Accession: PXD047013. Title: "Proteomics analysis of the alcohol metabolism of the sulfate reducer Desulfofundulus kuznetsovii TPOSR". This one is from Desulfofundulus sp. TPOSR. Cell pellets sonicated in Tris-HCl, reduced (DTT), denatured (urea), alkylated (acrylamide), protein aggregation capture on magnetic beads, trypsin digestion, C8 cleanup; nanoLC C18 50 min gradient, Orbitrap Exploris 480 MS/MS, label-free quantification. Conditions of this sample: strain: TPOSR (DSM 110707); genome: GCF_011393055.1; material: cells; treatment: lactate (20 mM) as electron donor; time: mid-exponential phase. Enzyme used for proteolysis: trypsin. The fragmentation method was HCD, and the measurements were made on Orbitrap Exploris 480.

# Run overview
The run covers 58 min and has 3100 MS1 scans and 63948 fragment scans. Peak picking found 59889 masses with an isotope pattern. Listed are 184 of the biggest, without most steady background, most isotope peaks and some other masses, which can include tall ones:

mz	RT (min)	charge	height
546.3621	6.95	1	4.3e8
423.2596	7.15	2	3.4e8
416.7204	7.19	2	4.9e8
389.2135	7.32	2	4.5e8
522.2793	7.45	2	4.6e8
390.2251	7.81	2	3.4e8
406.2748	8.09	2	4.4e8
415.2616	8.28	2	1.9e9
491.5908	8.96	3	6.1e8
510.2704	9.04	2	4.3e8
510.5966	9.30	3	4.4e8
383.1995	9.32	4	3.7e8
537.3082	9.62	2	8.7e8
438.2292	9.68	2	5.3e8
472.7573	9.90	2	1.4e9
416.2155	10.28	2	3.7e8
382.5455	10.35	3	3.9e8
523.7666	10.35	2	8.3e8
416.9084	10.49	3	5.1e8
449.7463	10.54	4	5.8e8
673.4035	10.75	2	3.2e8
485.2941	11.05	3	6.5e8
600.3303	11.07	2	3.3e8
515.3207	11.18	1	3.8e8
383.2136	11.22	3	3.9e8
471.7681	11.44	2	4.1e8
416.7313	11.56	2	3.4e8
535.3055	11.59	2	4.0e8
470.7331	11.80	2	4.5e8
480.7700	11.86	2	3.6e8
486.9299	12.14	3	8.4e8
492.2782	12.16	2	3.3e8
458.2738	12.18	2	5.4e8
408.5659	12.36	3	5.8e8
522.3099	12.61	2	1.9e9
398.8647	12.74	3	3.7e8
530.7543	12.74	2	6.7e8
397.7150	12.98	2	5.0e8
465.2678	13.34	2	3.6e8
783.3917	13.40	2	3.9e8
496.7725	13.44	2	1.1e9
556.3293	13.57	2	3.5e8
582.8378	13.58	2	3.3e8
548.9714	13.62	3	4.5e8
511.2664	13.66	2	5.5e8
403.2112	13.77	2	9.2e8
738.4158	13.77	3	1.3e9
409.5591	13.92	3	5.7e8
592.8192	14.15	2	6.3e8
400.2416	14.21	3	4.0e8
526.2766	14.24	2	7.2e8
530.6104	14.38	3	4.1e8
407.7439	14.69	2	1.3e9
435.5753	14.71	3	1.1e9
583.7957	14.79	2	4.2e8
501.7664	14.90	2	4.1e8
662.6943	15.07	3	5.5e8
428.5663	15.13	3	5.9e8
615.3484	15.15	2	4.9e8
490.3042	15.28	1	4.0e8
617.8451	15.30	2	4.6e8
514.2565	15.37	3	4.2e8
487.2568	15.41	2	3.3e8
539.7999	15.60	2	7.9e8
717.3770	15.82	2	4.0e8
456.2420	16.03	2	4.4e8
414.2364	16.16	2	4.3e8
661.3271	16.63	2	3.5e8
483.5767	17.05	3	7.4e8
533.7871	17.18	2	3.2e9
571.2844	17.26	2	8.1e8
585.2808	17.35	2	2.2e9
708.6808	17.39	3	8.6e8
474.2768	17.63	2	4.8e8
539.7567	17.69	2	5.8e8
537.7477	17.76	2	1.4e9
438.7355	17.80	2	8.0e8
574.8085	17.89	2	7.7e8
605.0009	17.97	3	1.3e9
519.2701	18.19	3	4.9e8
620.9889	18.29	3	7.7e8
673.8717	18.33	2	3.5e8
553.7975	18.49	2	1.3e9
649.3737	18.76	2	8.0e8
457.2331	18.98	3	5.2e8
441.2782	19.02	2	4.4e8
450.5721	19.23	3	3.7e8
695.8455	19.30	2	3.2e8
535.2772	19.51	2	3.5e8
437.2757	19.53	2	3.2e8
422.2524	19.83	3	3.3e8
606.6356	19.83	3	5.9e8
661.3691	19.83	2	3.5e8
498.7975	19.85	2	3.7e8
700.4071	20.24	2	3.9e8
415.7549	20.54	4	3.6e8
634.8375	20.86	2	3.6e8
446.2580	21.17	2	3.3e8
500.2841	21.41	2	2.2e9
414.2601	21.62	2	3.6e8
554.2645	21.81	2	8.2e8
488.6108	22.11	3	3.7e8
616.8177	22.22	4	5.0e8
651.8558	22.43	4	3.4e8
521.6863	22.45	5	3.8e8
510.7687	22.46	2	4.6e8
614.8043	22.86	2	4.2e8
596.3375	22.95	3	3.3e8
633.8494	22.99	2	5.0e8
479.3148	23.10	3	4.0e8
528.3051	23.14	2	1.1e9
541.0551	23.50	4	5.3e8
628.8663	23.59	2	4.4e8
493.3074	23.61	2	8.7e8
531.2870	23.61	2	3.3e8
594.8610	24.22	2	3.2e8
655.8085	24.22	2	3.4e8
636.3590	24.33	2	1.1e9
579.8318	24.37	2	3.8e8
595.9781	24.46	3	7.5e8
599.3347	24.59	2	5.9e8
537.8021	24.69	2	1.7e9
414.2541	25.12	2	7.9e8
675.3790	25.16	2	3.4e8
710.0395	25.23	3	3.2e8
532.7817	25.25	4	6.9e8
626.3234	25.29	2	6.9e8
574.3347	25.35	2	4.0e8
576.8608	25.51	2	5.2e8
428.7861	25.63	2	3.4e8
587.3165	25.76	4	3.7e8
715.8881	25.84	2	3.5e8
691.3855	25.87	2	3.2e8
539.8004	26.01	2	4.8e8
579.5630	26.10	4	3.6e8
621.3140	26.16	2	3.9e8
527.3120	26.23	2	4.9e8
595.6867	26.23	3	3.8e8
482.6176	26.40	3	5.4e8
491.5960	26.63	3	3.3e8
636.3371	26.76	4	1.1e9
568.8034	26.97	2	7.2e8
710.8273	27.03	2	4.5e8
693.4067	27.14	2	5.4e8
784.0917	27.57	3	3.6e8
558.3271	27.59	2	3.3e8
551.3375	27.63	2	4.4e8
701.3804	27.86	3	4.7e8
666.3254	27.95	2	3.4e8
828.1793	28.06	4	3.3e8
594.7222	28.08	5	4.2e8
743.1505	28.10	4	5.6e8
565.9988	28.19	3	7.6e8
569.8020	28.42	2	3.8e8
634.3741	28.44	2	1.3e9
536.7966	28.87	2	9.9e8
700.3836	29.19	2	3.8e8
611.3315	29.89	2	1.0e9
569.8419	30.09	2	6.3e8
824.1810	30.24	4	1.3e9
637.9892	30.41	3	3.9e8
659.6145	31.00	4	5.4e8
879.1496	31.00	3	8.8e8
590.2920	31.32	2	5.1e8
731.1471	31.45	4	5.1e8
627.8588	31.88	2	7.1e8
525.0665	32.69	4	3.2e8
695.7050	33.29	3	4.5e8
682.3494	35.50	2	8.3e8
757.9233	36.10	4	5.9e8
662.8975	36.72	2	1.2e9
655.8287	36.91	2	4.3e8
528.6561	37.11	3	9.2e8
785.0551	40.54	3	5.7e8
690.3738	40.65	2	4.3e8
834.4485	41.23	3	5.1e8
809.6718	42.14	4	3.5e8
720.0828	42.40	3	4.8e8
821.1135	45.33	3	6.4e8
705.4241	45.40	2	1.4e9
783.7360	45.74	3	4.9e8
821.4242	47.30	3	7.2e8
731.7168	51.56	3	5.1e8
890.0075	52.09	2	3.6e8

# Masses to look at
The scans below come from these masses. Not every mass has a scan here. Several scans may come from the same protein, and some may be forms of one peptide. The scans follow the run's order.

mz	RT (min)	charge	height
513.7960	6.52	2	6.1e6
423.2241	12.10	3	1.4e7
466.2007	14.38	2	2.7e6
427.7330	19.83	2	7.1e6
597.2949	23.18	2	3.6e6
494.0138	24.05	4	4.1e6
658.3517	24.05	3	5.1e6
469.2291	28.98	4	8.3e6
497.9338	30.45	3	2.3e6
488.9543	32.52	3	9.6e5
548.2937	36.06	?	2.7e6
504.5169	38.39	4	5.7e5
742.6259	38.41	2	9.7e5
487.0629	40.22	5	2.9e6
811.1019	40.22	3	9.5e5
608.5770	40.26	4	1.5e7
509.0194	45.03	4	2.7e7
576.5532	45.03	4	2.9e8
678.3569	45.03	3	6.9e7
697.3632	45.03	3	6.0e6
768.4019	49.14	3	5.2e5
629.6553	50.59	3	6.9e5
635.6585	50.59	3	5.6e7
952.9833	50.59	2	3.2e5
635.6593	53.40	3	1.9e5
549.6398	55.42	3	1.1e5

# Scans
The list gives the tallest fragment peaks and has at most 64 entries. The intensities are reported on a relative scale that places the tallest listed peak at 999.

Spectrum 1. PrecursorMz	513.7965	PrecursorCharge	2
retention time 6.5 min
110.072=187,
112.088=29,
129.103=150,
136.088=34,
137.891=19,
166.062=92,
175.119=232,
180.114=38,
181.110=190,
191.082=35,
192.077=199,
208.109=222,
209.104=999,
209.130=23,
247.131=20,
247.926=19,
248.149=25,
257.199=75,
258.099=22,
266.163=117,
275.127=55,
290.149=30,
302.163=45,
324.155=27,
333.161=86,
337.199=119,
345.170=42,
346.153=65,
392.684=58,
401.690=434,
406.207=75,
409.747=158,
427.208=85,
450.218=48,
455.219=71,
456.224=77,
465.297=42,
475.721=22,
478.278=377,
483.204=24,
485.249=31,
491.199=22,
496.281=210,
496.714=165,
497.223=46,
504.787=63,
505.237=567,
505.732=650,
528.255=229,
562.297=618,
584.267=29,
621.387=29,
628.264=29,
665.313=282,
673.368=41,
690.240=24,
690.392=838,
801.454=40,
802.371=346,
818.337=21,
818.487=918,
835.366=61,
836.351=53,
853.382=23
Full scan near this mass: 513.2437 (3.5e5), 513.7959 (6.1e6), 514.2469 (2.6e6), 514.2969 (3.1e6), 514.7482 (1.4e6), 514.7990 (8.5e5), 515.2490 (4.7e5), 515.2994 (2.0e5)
Peaks accounted for:
- 175.119: y1
- 406.207: y4
- 562.297: y6
- 690.392: y7
- 818.487: y8
- 409.747: y8(2+)
- 478.278: y9(2+)
- 209.104: b2
- 337.199: b3
- 465.297: b4
- 621.387: b6
- 673.368: y7-NH3
- 801.454: y8-NH3
- 181.110: a2
- 504.787: p-H2O(2+)
- 257.199: internal KK
- 266.163: internal HK
- 110.072: imm. H
- 112.088: imm. R-NH3
ID: AHKKGVGSSR
Confidence: 99%

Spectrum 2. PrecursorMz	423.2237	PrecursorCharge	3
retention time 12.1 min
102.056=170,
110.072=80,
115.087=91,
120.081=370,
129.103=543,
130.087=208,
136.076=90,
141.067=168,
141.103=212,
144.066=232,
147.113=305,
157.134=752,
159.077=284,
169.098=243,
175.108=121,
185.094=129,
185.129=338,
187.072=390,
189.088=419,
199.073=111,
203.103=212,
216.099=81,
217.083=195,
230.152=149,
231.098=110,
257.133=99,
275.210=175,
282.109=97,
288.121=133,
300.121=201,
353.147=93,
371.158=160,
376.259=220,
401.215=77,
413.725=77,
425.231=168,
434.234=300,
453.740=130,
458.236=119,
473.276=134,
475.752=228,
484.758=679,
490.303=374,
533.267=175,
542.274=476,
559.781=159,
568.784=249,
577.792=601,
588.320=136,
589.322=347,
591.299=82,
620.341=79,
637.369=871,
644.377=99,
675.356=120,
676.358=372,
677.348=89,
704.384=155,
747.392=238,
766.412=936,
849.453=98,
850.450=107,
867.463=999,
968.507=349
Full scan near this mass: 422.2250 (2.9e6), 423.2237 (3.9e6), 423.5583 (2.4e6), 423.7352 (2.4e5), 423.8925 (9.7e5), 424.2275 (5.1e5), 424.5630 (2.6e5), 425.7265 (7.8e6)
Peaks accounted for:
- 147.113: y1
- 275.210: y2
- 376.259: y3
- 490.303: y4
- 637.369: y5
- 766.412: y6
- 867.463: y7
- 434.234: y7(2+)
- 968.507: y8
- 484.758: y8(2+)
- 542.274: y9(2+)
- 577.792: y10(2+)
- 185.129: b2
- 129.103: y1-H2O
- 130.087: y1-NH3
- 473.276: y4-NH3
- 620.341: y5-NH3
- 849.453: y7-H2O
- 425.231: y7-H2O(2+)
- 475.752: y8-H2O(2+)
- 533.267: y9-H2O(2+)
- 568.784: y10-H2O(2+)
- 157.134: a2
- 159.077: internal AN(+0.98)-CO
- 175.108: internal TT-CO
- 185.094: internal TT-H2O
- 187.072: internal AN(+0.98)
- 189.088: internal N(+0.98)T-CO
- 199.073: internal N(+0.98)T-H2O
- 203.103: internal TT
- 216.099: internal NT
- 217.083: internal N(+0.98)T
- 230.152: internal TK
- 231.098: internal TE
- 288.121: internal AN(+0.98)T
- 102.056: imm. E
- 120.081: imm. F
ID: IAN(+0.98)TTEFNTKK
Confidence: 99%

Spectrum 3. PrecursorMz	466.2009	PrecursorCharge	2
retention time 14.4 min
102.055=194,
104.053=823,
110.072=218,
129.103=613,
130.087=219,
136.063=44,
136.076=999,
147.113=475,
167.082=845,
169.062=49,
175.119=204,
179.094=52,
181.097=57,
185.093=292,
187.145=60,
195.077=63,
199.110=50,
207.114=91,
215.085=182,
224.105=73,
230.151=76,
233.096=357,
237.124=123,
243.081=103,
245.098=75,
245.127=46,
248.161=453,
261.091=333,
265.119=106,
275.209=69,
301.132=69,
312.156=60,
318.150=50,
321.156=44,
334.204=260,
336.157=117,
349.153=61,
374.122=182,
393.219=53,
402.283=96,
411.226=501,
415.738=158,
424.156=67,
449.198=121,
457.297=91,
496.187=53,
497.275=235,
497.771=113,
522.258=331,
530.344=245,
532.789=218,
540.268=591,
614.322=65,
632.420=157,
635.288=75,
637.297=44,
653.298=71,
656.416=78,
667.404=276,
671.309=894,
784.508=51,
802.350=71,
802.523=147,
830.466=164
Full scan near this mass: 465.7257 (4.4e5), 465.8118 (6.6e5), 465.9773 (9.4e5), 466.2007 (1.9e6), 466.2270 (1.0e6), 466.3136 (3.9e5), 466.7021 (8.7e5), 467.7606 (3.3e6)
Peaks accounted for:
- 147.113: y1
- 248.161: y2
- 411.226: y3
- 540.268: y4
- 671.309: y5
- 336.157: y5(2+)
- 802.350: y6
- 261.091: b2
- 129.103: y1-H2O
- 130.087: y1-NH3
- 230.151: y2-H2O
- 393.219: y3-H2O
- 522.258: y4-H2O
- 653.298: y5-H2O
- 243.081: b2-H2O
- 374.122: b3-H2O
- 102.055: a1
- 233.096: a2
- 237.124: internal YT-CO
- 265.119: internal YT
- 424.156: internal MEY
- 104.053: imm. M
- 136.076: imm. Y
ID: EMMEYTK
Confidence: 99%
Further peaks fit a co-eluting peptide: EGTPM(+15.99)TYAYYHQVKR (4+, m/z 465.73): y1 175.119, y3 402.283, y4 530.344, y5 667.404, y6 830.466

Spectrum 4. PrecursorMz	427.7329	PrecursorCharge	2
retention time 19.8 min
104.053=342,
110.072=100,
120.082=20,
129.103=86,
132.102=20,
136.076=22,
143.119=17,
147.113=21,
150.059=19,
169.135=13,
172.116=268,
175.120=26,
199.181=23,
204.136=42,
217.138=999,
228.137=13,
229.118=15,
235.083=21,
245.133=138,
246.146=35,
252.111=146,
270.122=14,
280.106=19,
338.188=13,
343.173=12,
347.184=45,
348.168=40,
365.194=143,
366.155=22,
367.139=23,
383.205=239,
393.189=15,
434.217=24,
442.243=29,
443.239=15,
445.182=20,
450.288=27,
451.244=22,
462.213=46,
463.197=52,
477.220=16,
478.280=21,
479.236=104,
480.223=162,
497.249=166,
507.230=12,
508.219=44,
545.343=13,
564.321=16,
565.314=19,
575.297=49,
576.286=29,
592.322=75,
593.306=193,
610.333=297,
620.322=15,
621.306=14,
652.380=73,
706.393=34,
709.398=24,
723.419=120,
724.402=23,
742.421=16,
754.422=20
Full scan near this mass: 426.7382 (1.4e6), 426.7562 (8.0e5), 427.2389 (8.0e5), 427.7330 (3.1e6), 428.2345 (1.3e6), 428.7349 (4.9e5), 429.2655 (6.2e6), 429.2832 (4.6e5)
Peaks accounted for:
- 132.102: y1
- 246.146: y2
- 383.205: y3
- 497.249: y4
- 610.333: y5
- 723.419: y6
- 245.133: b2
- 228.137: y2-H2O
- 229.118: y2-NH3
- 365.194: y3-H2O
- 479.236: y4-H2O
- 480.223: y4-NH3
- 593.306: y5-NH3
- 706.393: y6-NH3
- 217.138: a2
- 252.111: internal NH
- 366.155: internal NHN
- 478.280: internal IINH
- 104.053: imm. M
- 110.072: imm. H
ID: MIINHNI
Confidence: 99%

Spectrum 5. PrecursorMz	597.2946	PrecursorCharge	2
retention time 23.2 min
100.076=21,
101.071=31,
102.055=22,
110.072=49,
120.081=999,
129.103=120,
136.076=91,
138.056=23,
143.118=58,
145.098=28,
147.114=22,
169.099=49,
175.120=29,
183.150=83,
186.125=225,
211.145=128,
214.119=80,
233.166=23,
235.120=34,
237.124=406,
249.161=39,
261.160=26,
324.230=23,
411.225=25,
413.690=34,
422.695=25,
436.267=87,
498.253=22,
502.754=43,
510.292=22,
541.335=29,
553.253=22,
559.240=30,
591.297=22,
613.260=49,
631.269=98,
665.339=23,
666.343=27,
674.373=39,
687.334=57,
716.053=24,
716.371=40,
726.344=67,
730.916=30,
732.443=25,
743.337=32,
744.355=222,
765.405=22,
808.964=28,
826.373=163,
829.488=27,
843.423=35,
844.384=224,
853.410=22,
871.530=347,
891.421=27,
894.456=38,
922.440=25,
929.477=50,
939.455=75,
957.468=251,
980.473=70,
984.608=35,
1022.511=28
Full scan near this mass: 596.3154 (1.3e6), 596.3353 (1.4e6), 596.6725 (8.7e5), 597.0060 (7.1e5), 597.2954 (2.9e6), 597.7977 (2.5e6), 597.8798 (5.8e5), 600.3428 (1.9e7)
Peaks accounted for:
- 237.124: y2
- 980.473: y10
- 214.119: b2
- 743.337: b8
- 844.384: b9
- 422.695: b9(2+)
- 957.468: b10
- 826.373: b9-H2O
- 413.690: b9-H2O(2+)
- 939.455: b10-H2O
- 186.125: a2
- 929.477: a10
- 233.166: internal LF-CO
- 261.160: internal LF
- 120.081: imm. F
ID: NVGKGGDDTLFA
Confidence: 50%

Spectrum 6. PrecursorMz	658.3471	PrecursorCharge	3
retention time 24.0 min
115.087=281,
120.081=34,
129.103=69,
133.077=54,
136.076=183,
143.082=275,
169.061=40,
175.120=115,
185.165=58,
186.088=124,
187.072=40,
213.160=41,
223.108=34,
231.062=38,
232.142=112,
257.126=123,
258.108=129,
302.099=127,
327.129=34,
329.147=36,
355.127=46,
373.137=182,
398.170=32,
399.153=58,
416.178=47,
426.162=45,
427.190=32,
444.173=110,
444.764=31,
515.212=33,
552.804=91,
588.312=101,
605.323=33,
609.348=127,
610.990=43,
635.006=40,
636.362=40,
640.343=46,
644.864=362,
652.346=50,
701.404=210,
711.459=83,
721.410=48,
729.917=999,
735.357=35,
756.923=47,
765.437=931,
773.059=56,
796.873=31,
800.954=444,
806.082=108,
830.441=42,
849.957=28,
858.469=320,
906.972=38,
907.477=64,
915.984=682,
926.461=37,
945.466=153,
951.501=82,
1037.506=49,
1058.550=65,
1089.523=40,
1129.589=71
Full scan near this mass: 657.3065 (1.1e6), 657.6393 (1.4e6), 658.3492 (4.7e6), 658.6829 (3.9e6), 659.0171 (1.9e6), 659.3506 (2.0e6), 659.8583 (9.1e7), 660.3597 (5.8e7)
Peaks accounted for: no ion series assigned
ID: unassigned

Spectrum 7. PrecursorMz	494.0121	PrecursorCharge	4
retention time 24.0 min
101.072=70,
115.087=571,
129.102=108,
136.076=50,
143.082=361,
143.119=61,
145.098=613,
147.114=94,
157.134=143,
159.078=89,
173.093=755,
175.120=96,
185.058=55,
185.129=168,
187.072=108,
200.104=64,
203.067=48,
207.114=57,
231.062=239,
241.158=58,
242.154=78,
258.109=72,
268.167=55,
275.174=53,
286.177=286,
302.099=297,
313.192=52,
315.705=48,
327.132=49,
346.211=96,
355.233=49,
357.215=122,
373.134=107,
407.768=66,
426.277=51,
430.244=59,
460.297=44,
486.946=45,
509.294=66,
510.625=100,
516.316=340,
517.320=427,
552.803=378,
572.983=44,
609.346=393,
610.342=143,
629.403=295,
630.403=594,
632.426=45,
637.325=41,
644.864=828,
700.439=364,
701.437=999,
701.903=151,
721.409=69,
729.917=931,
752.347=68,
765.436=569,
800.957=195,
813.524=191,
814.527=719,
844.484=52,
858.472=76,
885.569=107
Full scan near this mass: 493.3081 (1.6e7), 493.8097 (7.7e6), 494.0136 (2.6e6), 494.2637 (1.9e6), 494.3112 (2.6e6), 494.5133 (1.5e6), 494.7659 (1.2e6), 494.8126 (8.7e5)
Peaks accounted for: no ion series assigned
ID: unknown

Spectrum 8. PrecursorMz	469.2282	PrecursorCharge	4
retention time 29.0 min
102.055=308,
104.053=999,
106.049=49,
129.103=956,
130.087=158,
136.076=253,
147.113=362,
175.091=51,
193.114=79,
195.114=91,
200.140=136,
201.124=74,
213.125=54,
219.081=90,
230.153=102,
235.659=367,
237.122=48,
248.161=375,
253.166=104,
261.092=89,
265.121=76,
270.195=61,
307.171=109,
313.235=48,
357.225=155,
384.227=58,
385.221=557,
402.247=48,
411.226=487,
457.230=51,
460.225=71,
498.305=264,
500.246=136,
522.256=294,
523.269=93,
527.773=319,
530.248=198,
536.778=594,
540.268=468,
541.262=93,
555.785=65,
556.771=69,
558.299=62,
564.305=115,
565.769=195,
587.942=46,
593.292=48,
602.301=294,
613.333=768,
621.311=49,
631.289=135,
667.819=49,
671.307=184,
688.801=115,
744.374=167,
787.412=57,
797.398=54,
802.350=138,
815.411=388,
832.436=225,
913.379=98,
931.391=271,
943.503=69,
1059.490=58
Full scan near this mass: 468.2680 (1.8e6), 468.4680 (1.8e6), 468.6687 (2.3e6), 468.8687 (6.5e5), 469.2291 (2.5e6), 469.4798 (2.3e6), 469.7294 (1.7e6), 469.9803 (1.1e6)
Peaks accounted for: no ion series assigned
ID: no confident match

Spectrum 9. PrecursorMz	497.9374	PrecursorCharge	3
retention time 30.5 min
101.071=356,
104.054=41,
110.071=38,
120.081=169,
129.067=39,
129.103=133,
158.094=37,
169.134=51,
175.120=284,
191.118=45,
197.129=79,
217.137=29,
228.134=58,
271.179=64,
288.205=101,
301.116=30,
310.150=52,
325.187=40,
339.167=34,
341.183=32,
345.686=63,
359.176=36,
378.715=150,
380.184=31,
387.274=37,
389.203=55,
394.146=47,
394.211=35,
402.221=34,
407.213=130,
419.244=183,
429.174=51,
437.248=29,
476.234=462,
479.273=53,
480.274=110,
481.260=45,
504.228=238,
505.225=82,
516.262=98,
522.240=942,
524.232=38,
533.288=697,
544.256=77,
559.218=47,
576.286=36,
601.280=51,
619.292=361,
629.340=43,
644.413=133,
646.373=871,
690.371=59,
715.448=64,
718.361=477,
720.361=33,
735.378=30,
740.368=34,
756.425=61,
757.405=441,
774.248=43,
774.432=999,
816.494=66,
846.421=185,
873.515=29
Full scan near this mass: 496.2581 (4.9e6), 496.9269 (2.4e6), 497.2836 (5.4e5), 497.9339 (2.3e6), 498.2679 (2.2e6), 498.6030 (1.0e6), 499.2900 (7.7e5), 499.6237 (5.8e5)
Peaks accounted for:
- 175.120: y1
- 387.274: y3
- 644.413: y6
- 715.448: y7
- 816.494: y8
- 301.116: b3
- 429.174: b4
- 158.094: y1-NH3
- 559.218: b5-NH3
- 101.071: a1
- 120.081: imm. F
ID: QDGQFVTAGSILVR via the M+1 peak
Confidence: 70%

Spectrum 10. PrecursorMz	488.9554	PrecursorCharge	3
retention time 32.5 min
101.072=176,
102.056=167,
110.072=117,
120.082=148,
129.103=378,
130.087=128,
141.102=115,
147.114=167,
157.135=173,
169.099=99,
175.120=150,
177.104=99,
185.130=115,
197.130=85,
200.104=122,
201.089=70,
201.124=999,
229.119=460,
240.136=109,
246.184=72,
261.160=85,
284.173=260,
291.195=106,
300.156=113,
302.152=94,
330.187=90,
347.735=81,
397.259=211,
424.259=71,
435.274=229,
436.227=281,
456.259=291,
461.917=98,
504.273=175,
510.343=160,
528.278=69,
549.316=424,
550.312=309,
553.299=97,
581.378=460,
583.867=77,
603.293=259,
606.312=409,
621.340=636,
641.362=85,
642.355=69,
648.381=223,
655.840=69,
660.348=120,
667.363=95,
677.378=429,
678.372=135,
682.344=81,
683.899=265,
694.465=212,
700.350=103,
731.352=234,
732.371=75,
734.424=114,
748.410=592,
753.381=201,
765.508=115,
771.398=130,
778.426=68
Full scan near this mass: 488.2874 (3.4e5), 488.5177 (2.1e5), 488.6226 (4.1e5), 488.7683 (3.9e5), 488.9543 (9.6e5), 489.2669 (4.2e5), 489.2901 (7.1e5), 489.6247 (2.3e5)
Peaks accounted for:
- 147.114: y1
- 284.173: y2
- 397.259: y3
- 510.343: y4
- 581.378: y5
- 291.195: y5(2+)
- 694.465: y6
- 347.735: y6(2+)
- 765.508: y7
- 700.350: b6
- 771.398: b7
- 129.103: y1-H2O
- 130.087: y1-NH3
- 240.136: b2-H2O
- 424.259: b4-H2O
- 553.299: b5-H2O
- 682.344: b6-H2O
- 753.381: b7-H2O
- 102.056: a1
- 435.274: internal ALLH
- 110.072: imm. H
ID: EKAIEEALALLHK
Confidence: 99%

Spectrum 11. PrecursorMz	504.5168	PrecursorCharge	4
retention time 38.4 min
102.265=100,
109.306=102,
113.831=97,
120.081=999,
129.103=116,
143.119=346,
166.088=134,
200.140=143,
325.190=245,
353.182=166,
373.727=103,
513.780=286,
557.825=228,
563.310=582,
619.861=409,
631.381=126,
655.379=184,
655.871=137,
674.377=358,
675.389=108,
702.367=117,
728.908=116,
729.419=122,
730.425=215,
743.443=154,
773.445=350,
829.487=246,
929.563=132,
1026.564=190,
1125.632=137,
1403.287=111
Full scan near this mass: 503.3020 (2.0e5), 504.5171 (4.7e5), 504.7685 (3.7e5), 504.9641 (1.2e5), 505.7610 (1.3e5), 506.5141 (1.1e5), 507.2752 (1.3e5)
Peaks accounted for:
- 674.377: y5
- 773.445: y6
- 1026.564: y9
- 513.780: y9(2+)
- 1125.632: y10
- 563.310: y10(2+)
- 619.861: y11(2+)
- 655.379: y12(2+)
- 728.908: y13(2+)
- 129.103: y1-H2O
- 353.182: internal VD(-18.01)GV
- 120.081: imm. F
ID: GGDDTLFALVD(-18.01)GVVSFHRK
Confidence: 40%

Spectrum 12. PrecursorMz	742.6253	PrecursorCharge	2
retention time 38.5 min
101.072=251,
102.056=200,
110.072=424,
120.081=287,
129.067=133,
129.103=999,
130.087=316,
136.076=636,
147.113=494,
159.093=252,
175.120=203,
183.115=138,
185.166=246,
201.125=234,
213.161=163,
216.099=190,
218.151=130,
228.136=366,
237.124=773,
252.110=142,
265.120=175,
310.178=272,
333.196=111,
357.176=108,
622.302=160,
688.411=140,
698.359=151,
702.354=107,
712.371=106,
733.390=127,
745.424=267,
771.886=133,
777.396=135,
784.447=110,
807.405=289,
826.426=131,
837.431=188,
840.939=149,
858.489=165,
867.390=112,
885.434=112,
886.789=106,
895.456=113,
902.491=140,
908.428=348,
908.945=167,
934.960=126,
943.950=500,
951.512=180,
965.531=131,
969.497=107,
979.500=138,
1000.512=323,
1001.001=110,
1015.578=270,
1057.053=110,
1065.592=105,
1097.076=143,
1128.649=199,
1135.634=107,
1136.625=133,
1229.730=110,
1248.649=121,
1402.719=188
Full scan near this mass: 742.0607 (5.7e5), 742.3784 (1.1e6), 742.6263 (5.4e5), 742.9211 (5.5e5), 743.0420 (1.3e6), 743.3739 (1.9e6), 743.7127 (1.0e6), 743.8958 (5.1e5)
Peaks accounted for: no ion series assigned
ID: unidentified

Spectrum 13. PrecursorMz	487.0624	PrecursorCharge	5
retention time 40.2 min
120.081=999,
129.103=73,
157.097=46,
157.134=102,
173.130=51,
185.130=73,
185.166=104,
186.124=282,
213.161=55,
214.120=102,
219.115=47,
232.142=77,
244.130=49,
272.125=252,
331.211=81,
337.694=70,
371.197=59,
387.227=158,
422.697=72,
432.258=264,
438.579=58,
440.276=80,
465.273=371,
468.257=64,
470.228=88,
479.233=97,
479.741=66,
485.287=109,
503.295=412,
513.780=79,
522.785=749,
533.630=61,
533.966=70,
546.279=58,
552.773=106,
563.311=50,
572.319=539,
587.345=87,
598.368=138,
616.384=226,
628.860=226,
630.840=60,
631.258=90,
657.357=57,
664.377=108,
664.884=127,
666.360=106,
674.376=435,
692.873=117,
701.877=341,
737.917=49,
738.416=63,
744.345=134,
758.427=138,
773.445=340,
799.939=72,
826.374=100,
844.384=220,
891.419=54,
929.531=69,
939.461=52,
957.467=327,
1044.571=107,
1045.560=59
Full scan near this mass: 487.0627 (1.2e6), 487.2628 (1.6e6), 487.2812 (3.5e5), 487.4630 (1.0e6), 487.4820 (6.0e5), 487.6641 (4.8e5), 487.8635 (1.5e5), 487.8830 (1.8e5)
Peaks accounted for:
- 440.276: y3
- 587.345: y4
- 674.376: y5
- 337.694: y5(2+)
- 773.445: y6
- 387.227: y6(2+)
- 929.531: y8
- 465.273: y8(2+)
- 1044.571: y9
- 522.785: y9(2+)
- 572.319: y10(2+)
- 628.860: y11(2+)
- 664.377: y12(2+)
- 737.917: y13(2+)
- 214.120: b2
- 844.384: b9
- 422.697: b9(2+)
- 957.467: b10
- 479.233: b10(2+)
- 552.773: b11(2+)
- 129.103: y1-H2O
- 657.357: y5-NH3
- 513.780: y9-H2O(2+)
- 563.311: y10-H2O(2+)
- 826.374: b9-H2O
- 939.461: b10-H2O
- 470.228: b10-H2O(2+)
- 186.124: a2
- 157.097: internal VG
- 157.134: internal AL-CO
- 185.130: internal AL
- 185.166: internal LV-CO
- 213.161: internal LV
- 219.115: internal FA
- 272.125: internal VDG
- 371.197: internal VDGV
- 120.081: imm. F
- 664.884: y12(2+) isotope
- 738.416: y13(2+) isotope
ID: NVGKGGDDTLFALVDGVVSFHRK
Confidence: 99%

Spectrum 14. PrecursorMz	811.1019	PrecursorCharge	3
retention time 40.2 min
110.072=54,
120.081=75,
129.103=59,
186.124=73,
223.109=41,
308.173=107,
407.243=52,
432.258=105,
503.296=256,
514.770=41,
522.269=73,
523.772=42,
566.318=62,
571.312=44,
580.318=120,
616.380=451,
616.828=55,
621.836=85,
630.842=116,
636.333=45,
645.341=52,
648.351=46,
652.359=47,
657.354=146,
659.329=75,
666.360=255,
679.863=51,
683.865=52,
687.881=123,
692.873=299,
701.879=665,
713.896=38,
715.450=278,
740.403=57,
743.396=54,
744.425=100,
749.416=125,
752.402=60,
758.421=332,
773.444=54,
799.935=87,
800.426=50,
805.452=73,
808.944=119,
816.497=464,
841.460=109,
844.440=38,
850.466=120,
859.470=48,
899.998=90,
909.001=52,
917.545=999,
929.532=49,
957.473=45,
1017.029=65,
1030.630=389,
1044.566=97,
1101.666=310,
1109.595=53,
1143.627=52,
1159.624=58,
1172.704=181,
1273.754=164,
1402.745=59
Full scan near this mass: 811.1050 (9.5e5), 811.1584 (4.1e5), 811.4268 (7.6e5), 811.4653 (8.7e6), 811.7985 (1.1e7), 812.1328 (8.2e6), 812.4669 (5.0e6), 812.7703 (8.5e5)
The same neutral mass as scan 13, at another charge and at about the same time. Recurring here: scan 13's b10, y6, y8 and y9.
Peaks accounted for:
- 773.444: y6
- 929.532: y8
- 1044.566: y9
- 1143.627: y10
- 1017.029: y19(2+)
- 1109.595: y21(2+)
- 957.473: b10
- 129.103: y1-H2O
- 657.354: y5-NH3
- 186.124: a2
- 110.072: imm. H
- 120.081: imm. F
ID: NVGKGGDDTLFALVDGVVSFHRK
Confidence: 90%

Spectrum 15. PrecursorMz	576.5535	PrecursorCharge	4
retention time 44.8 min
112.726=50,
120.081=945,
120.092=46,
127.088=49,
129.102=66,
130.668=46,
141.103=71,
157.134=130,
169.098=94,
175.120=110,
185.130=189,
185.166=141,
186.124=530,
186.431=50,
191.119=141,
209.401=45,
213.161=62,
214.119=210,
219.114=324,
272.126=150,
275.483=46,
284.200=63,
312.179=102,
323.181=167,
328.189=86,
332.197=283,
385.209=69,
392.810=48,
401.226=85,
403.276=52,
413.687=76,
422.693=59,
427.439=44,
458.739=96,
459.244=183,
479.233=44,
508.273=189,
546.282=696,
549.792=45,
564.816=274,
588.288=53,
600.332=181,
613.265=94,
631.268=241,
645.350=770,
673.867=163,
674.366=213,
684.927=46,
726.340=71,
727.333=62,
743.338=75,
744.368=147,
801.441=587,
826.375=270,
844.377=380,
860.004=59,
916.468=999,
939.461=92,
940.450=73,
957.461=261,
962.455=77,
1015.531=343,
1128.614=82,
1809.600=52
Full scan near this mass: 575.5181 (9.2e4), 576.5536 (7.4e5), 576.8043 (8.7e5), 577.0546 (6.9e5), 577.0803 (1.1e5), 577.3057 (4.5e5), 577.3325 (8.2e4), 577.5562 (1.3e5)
Compared with scan 13, this peptide measures about 128.09 Da lighter. Recurring here: scan 13's b2, b9, b9(2+), b10 and b10(2+). Moved by the same mass, divided by the ion's charge: that scan's y3 to 312.179 (y2 here), y4 to 459.244 (y3 here), y5 to 546.282 (y4 here), y6 to 645.350 (y5 here), y6(2+) to 323.181 (y5(2+) here).
Peaks accounted for:
- 175.120: y1
- 312.179: y2
- 459.244: y3
- 546.282: y4
- 645.350: y5
- 323.181: y5(2+)
- 801.441: y7
- 401.226: y7(2+)
- 916.468: y8
- 458.739: y8(2+)
- 1015.531: y9
- 508.273: y9(2+)
- 1128.614: y10
- 564.816: y10(2+)
- 600.332: y11(2+)
- 673.867: y12(2+)
- 214.119: b2
- 743.338: b8
- 844.377: b9
- 422.693: b9(2+)
- 957.461: b10
- 479.233: b10(2+)
- 588.288: b12(2+)
- 191.119: b4-H2O(2+)
- 826.375: b9-H2O
- 413.687: b9-H2O(2+)
- 939.461: b10-H2O
- 940.450: b10-NH3
- 186.124: a2
- 157.134: internal AL-CO
- 185.130: internal AL
- 185.166: internal LV-CO
- 213.161: internal LV
- 219.114: internal FA
- 272.126: internal VDG
- 284.200: internal ALV
- 328.189: internal LVD
- 332.197: internal LFA
- 385.209: internal LVDG
- 120.081: imm. F
- 674.366: y12(2+) isotope
ID: NVGKGGDDTLFALVDGVVSFHR
Confidence: 99%

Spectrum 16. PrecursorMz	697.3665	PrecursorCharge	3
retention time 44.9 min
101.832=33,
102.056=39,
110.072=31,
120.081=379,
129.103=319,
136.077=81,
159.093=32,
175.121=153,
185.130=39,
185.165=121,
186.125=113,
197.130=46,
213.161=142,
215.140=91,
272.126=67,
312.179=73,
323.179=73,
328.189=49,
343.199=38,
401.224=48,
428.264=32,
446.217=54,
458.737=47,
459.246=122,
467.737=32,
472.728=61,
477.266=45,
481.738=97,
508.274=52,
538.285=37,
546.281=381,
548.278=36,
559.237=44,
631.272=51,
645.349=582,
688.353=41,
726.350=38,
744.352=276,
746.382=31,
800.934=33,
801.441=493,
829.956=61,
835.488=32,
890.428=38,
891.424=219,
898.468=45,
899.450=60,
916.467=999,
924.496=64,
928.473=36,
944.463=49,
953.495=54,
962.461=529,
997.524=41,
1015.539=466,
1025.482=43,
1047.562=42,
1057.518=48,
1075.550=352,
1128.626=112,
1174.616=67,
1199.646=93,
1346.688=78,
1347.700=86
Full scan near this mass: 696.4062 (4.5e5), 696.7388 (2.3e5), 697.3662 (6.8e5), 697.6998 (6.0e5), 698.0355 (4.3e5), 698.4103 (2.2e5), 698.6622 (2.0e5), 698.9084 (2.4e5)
Against scan 15, the neutral mass is about 213.11 Da lighter. The two peak together, so the shorter may have broken off the longer in the ion source. Recurring here: scan 15's y5(2+), y7, y7(2+), y8, y8(2+), y9, y9(2+) and y10. Shifted by that mass, divided by the ion's charge: scan 15's b9 to 631.272 (b7 here), b10 to 744.352 (b8 here), b12(2+) to 481.738 (b10(2+) here).
Peaks accounted for:
- 175.121: y1
- 312.179: y2
- 459.246: y3
- 546.281: y4
- 645.349: y5
- 323.179: y5(2+)
- 801.441: y7
- 401.224: y7(2+)
- 916.467: y8
- 458.737: y8(2+)
- 1015.539: y9
- 508.274: y9(2+)
- 1128.626: y10
- 1199.646: y11
- 186.125: b2
- 631.272: b7
- 744.352: b8
- 891.424: b9
- 446.217: b9(2+)
- 962.461: b10
- 481.738: b10(2+)
- 1075.550: b11
- 1174.616: b12
- 898.468: y8-H2O
- 899.450: y8-NH3
- 997.524: y9-H2O
- 726.350: b8-H2O
- 944.463: b10-H2O
- 472.728: b10-H2O(2+)
- 185.130: internal AL
- 185.165: internal LV-CO
- 197.130: internal TL-H2O
- 213.161: internal LV
- 215.140: internal TL
- 272.126: internal VDG
- 328.189: internal LVD
- 343.199: internal GVVS
- 110.072: imm. H
- 120.081: imm. F
ID: GKGGDDTLFALVDGVVSFHR
Confidence: 99%

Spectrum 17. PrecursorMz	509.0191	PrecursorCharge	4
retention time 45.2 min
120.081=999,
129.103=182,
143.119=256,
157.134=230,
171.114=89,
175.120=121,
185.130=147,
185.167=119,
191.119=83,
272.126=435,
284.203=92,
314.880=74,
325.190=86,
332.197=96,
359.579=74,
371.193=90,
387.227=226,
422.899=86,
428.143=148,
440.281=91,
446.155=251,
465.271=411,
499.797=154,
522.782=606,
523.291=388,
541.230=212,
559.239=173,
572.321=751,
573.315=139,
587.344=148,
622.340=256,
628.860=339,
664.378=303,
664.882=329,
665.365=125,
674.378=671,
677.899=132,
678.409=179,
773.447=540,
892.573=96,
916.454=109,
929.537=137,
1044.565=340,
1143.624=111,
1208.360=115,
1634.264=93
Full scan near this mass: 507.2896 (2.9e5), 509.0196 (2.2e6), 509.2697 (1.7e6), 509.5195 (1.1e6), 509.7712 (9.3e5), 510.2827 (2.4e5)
Compared with scan 13, this peptide measures about 398.23 Da lighter. The peaks in common include that scan's y6(2+), y8, y8(2+), y9, y9(2+), y10(2+), y11(2+) and y12(2+). Shifted by that mass: scan 13's b9 to 446.155 (b5 here), b10 to 559.239 (b6 here).
Peaks accounted for:
- 440.281: y3
- 587.344: y4
- 674.378: y5
- 773.447: y6
- 387.227: y6(2+)
- 929.537: y8
- 465.271: y8(2+)
- 1044.565: y9
- 522.782: y9(2+)
- 1143.624: y10
- 572.321: y10(2+)
- 628.860: y11(2+)
- 664.378: y12(2+)
- 446.155: b5
- 559.239: b6
- 129.103: y1-H2O
- 428.143: b5-H2O
- 541.230: b6-H2O
- 157.134: internal AL-CO
- 185.130: internal AL
- 272.126: internal VDG
- 332.197: internal LFA
- 371.193: internal VDGV
- 120.081: imm. F
- 664.882: y12(2+) isotope
ID: GGDDTLFALVDGVVSFHRK
Confidence: 99%

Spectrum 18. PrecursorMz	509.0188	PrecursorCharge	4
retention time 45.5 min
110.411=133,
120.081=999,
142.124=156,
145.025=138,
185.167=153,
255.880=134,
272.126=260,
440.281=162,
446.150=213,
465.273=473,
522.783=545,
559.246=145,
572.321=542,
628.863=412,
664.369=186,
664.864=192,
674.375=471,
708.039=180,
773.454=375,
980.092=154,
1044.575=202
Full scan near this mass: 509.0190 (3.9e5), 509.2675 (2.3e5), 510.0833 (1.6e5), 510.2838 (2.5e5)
Same precursor as scan 17 and at about the same time. Recurring here: scan 17's y5, y6, y8(2+), y9, y9(2+), y10(2+), y11(2+) and y12(2+).
Peaks accounted for:
- 440.281: y3
- 674.375: y5
- 773.454: y6
- 465.273: y8(2+)
- 1044.575: y9
- 522.783: y9(2+)
- 572.321: y10(2+)
- 628.863: y11(2+)
- 664.369: y12(2+)
- 446.150: b5
- 559.246: b6
- 272.126: internal VDG
- 120.081: imm. F
ID: GGDDTLFALVDGVVSFHRK
Confidence: 99%

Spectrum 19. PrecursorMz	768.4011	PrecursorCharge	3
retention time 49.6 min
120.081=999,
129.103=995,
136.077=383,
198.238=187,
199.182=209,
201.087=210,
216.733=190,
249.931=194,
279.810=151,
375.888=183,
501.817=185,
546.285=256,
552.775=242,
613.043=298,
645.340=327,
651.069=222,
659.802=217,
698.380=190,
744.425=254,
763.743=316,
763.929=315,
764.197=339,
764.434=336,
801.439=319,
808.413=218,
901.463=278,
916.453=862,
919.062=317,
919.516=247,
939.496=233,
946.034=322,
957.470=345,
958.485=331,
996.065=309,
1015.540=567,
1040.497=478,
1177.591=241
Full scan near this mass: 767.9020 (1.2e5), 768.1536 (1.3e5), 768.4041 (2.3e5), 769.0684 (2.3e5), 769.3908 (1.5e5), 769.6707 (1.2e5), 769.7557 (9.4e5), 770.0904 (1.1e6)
Same neutral mass as scan 15, in a different charge state, but 5 min later. Shared peaks include scan 15's b10, y4, y5, y7, y8 and y9.
Peaks accounted for:
- 546.285: y4
- 645.340: y5
- 744.425: y6
- 801.439: y7
- 916.453: y8
- 1015.540: y9
- 957.470: b10
- 552.775: b11(2+)
- 120.081: imm. F
ID: NVGKGGDDTLFALVDGVVSFHR
Confidence: 90%

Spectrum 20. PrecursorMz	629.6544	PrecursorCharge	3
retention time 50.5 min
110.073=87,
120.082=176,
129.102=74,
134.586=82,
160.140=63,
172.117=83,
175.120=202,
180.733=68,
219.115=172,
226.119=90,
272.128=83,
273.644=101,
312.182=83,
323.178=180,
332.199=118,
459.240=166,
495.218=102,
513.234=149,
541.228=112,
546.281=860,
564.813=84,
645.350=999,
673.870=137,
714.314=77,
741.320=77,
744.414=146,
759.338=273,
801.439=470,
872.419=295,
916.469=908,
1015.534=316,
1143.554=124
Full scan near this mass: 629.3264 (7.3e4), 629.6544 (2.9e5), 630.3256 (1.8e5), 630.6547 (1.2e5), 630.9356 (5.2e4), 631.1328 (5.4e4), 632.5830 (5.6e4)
Peaks accounted for:
- 175.120: y1
- 312.182: y2
- 459.240: y3
- 546.281: y4
- 273.644: y4(2+)
- 645.350: y5
- 323.178: y5(2+)
- 744.414: y6
- 801.439: y7
- 916.469: y8
- 1015.534: y9
- 564.813: y10(2+)
- 673.870: y12(2+)
- 541.228: b6
- 759.338: b8
- 872.419: b9
- 1143.554: b12
- 741.320: b8-H2O
- 513.234: a6
- 219.115: internal FA
- 332.199: internal LFA
- 110.073: imm. H
- 120.082: imm. F
ID: GGDDT(-18.01)LFALVDGVVSFHR
Confidence: 35%
Also possible: GGD(-18.01)DTLFALVDGVVSFHR, 25%; GGDD(-18.01)TLFALVDGVVSFHR, 25%
Localization is not certain.

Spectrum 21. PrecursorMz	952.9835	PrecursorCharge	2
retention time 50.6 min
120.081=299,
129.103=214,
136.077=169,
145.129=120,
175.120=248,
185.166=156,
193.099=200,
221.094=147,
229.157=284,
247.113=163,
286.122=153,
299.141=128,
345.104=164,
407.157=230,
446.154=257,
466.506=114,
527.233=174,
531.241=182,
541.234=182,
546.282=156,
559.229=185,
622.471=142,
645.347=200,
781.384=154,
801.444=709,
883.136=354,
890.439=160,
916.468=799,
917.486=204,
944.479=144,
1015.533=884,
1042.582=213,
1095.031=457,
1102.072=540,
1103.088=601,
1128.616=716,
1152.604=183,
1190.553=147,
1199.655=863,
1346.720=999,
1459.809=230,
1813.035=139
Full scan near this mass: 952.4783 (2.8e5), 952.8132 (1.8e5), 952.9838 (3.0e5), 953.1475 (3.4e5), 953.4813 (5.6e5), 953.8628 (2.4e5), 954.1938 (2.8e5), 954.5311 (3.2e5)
Relative to scan 18, this peptide measures about 128.09 Da lighter. The peaks in common include scan 18's b5. Moved by the same mass: that scan's y5 to 546.282 (y4 here), y6 to 645.347 (y5 here), y9 to 916.468 (y8 here).
Peaks accounted for:
- 175.120: y1
- 546.282: y4
- 645.347: y5
- 801.444: y7
- 916.468: y8
- 1015.533: y9
- 1128.616: y10
- 1199.655: y11
- 1346.720: y12
- 1459.809: y13
- 345.104: b4
- 446.154: b5
- 559.229: b6
- 890.439: b9
- 541.234: b6-H2O
- 531.241: a6
- 944.479: p-NH3(2+)
- 120.081: imm. F
ID: GGDDTLFALVDGVVSFHR
Confidence: 99%

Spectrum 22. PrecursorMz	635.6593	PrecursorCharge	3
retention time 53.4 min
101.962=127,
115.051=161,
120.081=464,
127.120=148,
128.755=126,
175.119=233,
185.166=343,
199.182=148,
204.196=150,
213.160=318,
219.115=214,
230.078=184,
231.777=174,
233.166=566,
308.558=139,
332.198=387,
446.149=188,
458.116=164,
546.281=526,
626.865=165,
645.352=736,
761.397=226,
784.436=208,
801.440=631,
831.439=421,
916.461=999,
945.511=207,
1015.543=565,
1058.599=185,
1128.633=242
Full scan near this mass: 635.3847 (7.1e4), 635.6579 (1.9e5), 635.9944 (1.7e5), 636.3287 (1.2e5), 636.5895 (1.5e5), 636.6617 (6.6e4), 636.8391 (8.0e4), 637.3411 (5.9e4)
Same neutral mass as scan 21, in a different charge state, but 3 min later. The peaks in common include scan 21's b5, y1, y4, y5, y7, y8, y9 and y10.
Peaks accounted for:
- 175.119: y1
- 546.281: y4
- 645.352: y5
- 801.440: y7
- 916.461: y8
- 1015.543: y9
- 1128.633: y10
- 115.051: b2
- 230.078: b3
- 446.149: b5
- 185.166: internal LV-CO
- 213.160: internal LV
- 219.115: internal FA
- 332.198: internal LFA
- 120.081: imm. F
ID: GGDDTLFALVDGVVSFHR
Confidence: 99%

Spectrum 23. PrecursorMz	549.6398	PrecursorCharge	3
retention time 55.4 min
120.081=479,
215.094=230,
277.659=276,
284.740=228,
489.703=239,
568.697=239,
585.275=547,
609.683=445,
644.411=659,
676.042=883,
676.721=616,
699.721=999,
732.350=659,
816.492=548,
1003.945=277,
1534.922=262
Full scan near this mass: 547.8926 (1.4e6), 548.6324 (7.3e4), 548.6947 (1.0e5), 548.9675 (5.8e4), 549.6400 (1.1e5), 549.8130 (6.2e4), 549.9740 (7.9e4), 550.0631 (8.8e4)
Peaks accounted for:
- 644.411: y6
- 816.492: y8
- 585.275: b5
- 732.350: b6
- 120.081: imm. F
ID: RQDGQFVTAGSILVR
Confidence: 90%

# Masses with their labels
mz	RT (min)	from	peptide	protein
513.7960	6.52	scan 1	AHKKGVGSSR	rpmA
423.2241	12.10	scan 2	IAN(+0.98)TTEFNTKK	Flagellin (A0A1M6K292)
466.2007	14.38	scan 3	EMMEYTK	Flagellin (A0A1M6K292)
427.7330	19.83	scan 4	MIINHNI	Flagellin (A0A1M6K292)
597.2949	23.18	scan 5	NVGKGGDDTLFA (only a guess)	rpmA, if the peptide is right
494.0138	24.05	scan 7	unlabelled	-
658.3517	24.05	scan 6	unlabelled	-
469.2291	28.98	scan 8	unlabelled	-
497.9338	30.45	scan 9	QDGQFVTAGSILVR via the M+1 peak (uncertain)	rpmA, if the peptide is right
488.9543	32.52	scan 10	EKAIEEALALLHK	Amino acid ABC transporter ATP-binding protein, PAAT family (TC 3.A.1.3.-) (A0A1M6M7Z5)
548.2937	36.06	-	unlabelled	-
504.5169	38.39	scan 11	GGDDTLFALVD(-18.01)GVVSFHRK (only a guess)	rpmA, if the peptide is right
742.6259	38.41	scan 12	unlabelled	-
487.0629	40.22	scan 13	NVGKGGDDTLFALVDGVVSFHRK	rpmA
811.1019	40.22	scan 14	NVGKGGDDTLFALVDGVVSFHRK	rpmA
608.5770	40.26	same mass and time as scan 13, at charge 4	NVGKGGDDTLFALVDGVVSFHRK	rpmA
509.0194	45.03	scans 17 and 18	GGDDTLFALVDGVVSFHRK	rpmA
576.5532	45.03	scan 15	NVGKGGDDTLFALVDGVVSFHR	rpmA
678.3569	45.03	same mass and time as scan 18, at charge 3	GGDDTLFALVDGVVSFHRK	rpmA
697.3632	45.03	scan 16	GKGGDDTLFALVDGVVSFHR	rpmA
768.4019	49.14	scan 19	NVGKGGDDTLFALVDGVVSFHR	rpmA
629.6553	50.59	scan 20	GGDDT(-18.01)LFALVDGVVSFHR (site uncertain)	rpmA
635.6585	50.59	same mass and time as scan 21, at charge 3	GGDDTLFALVDGVVSFHR	rpmA
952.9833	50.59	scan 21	GGDDTLFALVDGVVSFHR	rpmA
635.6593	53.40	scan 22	GGDDTLFALVDGVVSFHR	rpmA
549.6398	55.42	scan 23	RQDGQFVTAGSILVR	rpmA

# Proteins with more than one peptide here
- Scans 1, 13, 14, 15, 16, 17, 18, 19, 20, 21, 22 and 23: 7 peptides of Large ribosomal subunit protein bL27 (rpmA, A0A1M6FIC6, Desulfofundulus thermosubterraneus). These scans cover residues 2-11, 25-39 and 50-72 of its 89 residues. Scans 5, 9 and 11 may belong here too.
- Scans 2, 3 and 4: 3 peptides of Flagellin (SAMN02745219_02768, A0A1M6K292, Desulfofundulus thermosubterraneus). These scans cover residues 1-7, 124-134 and 366-372 of its 399 residues.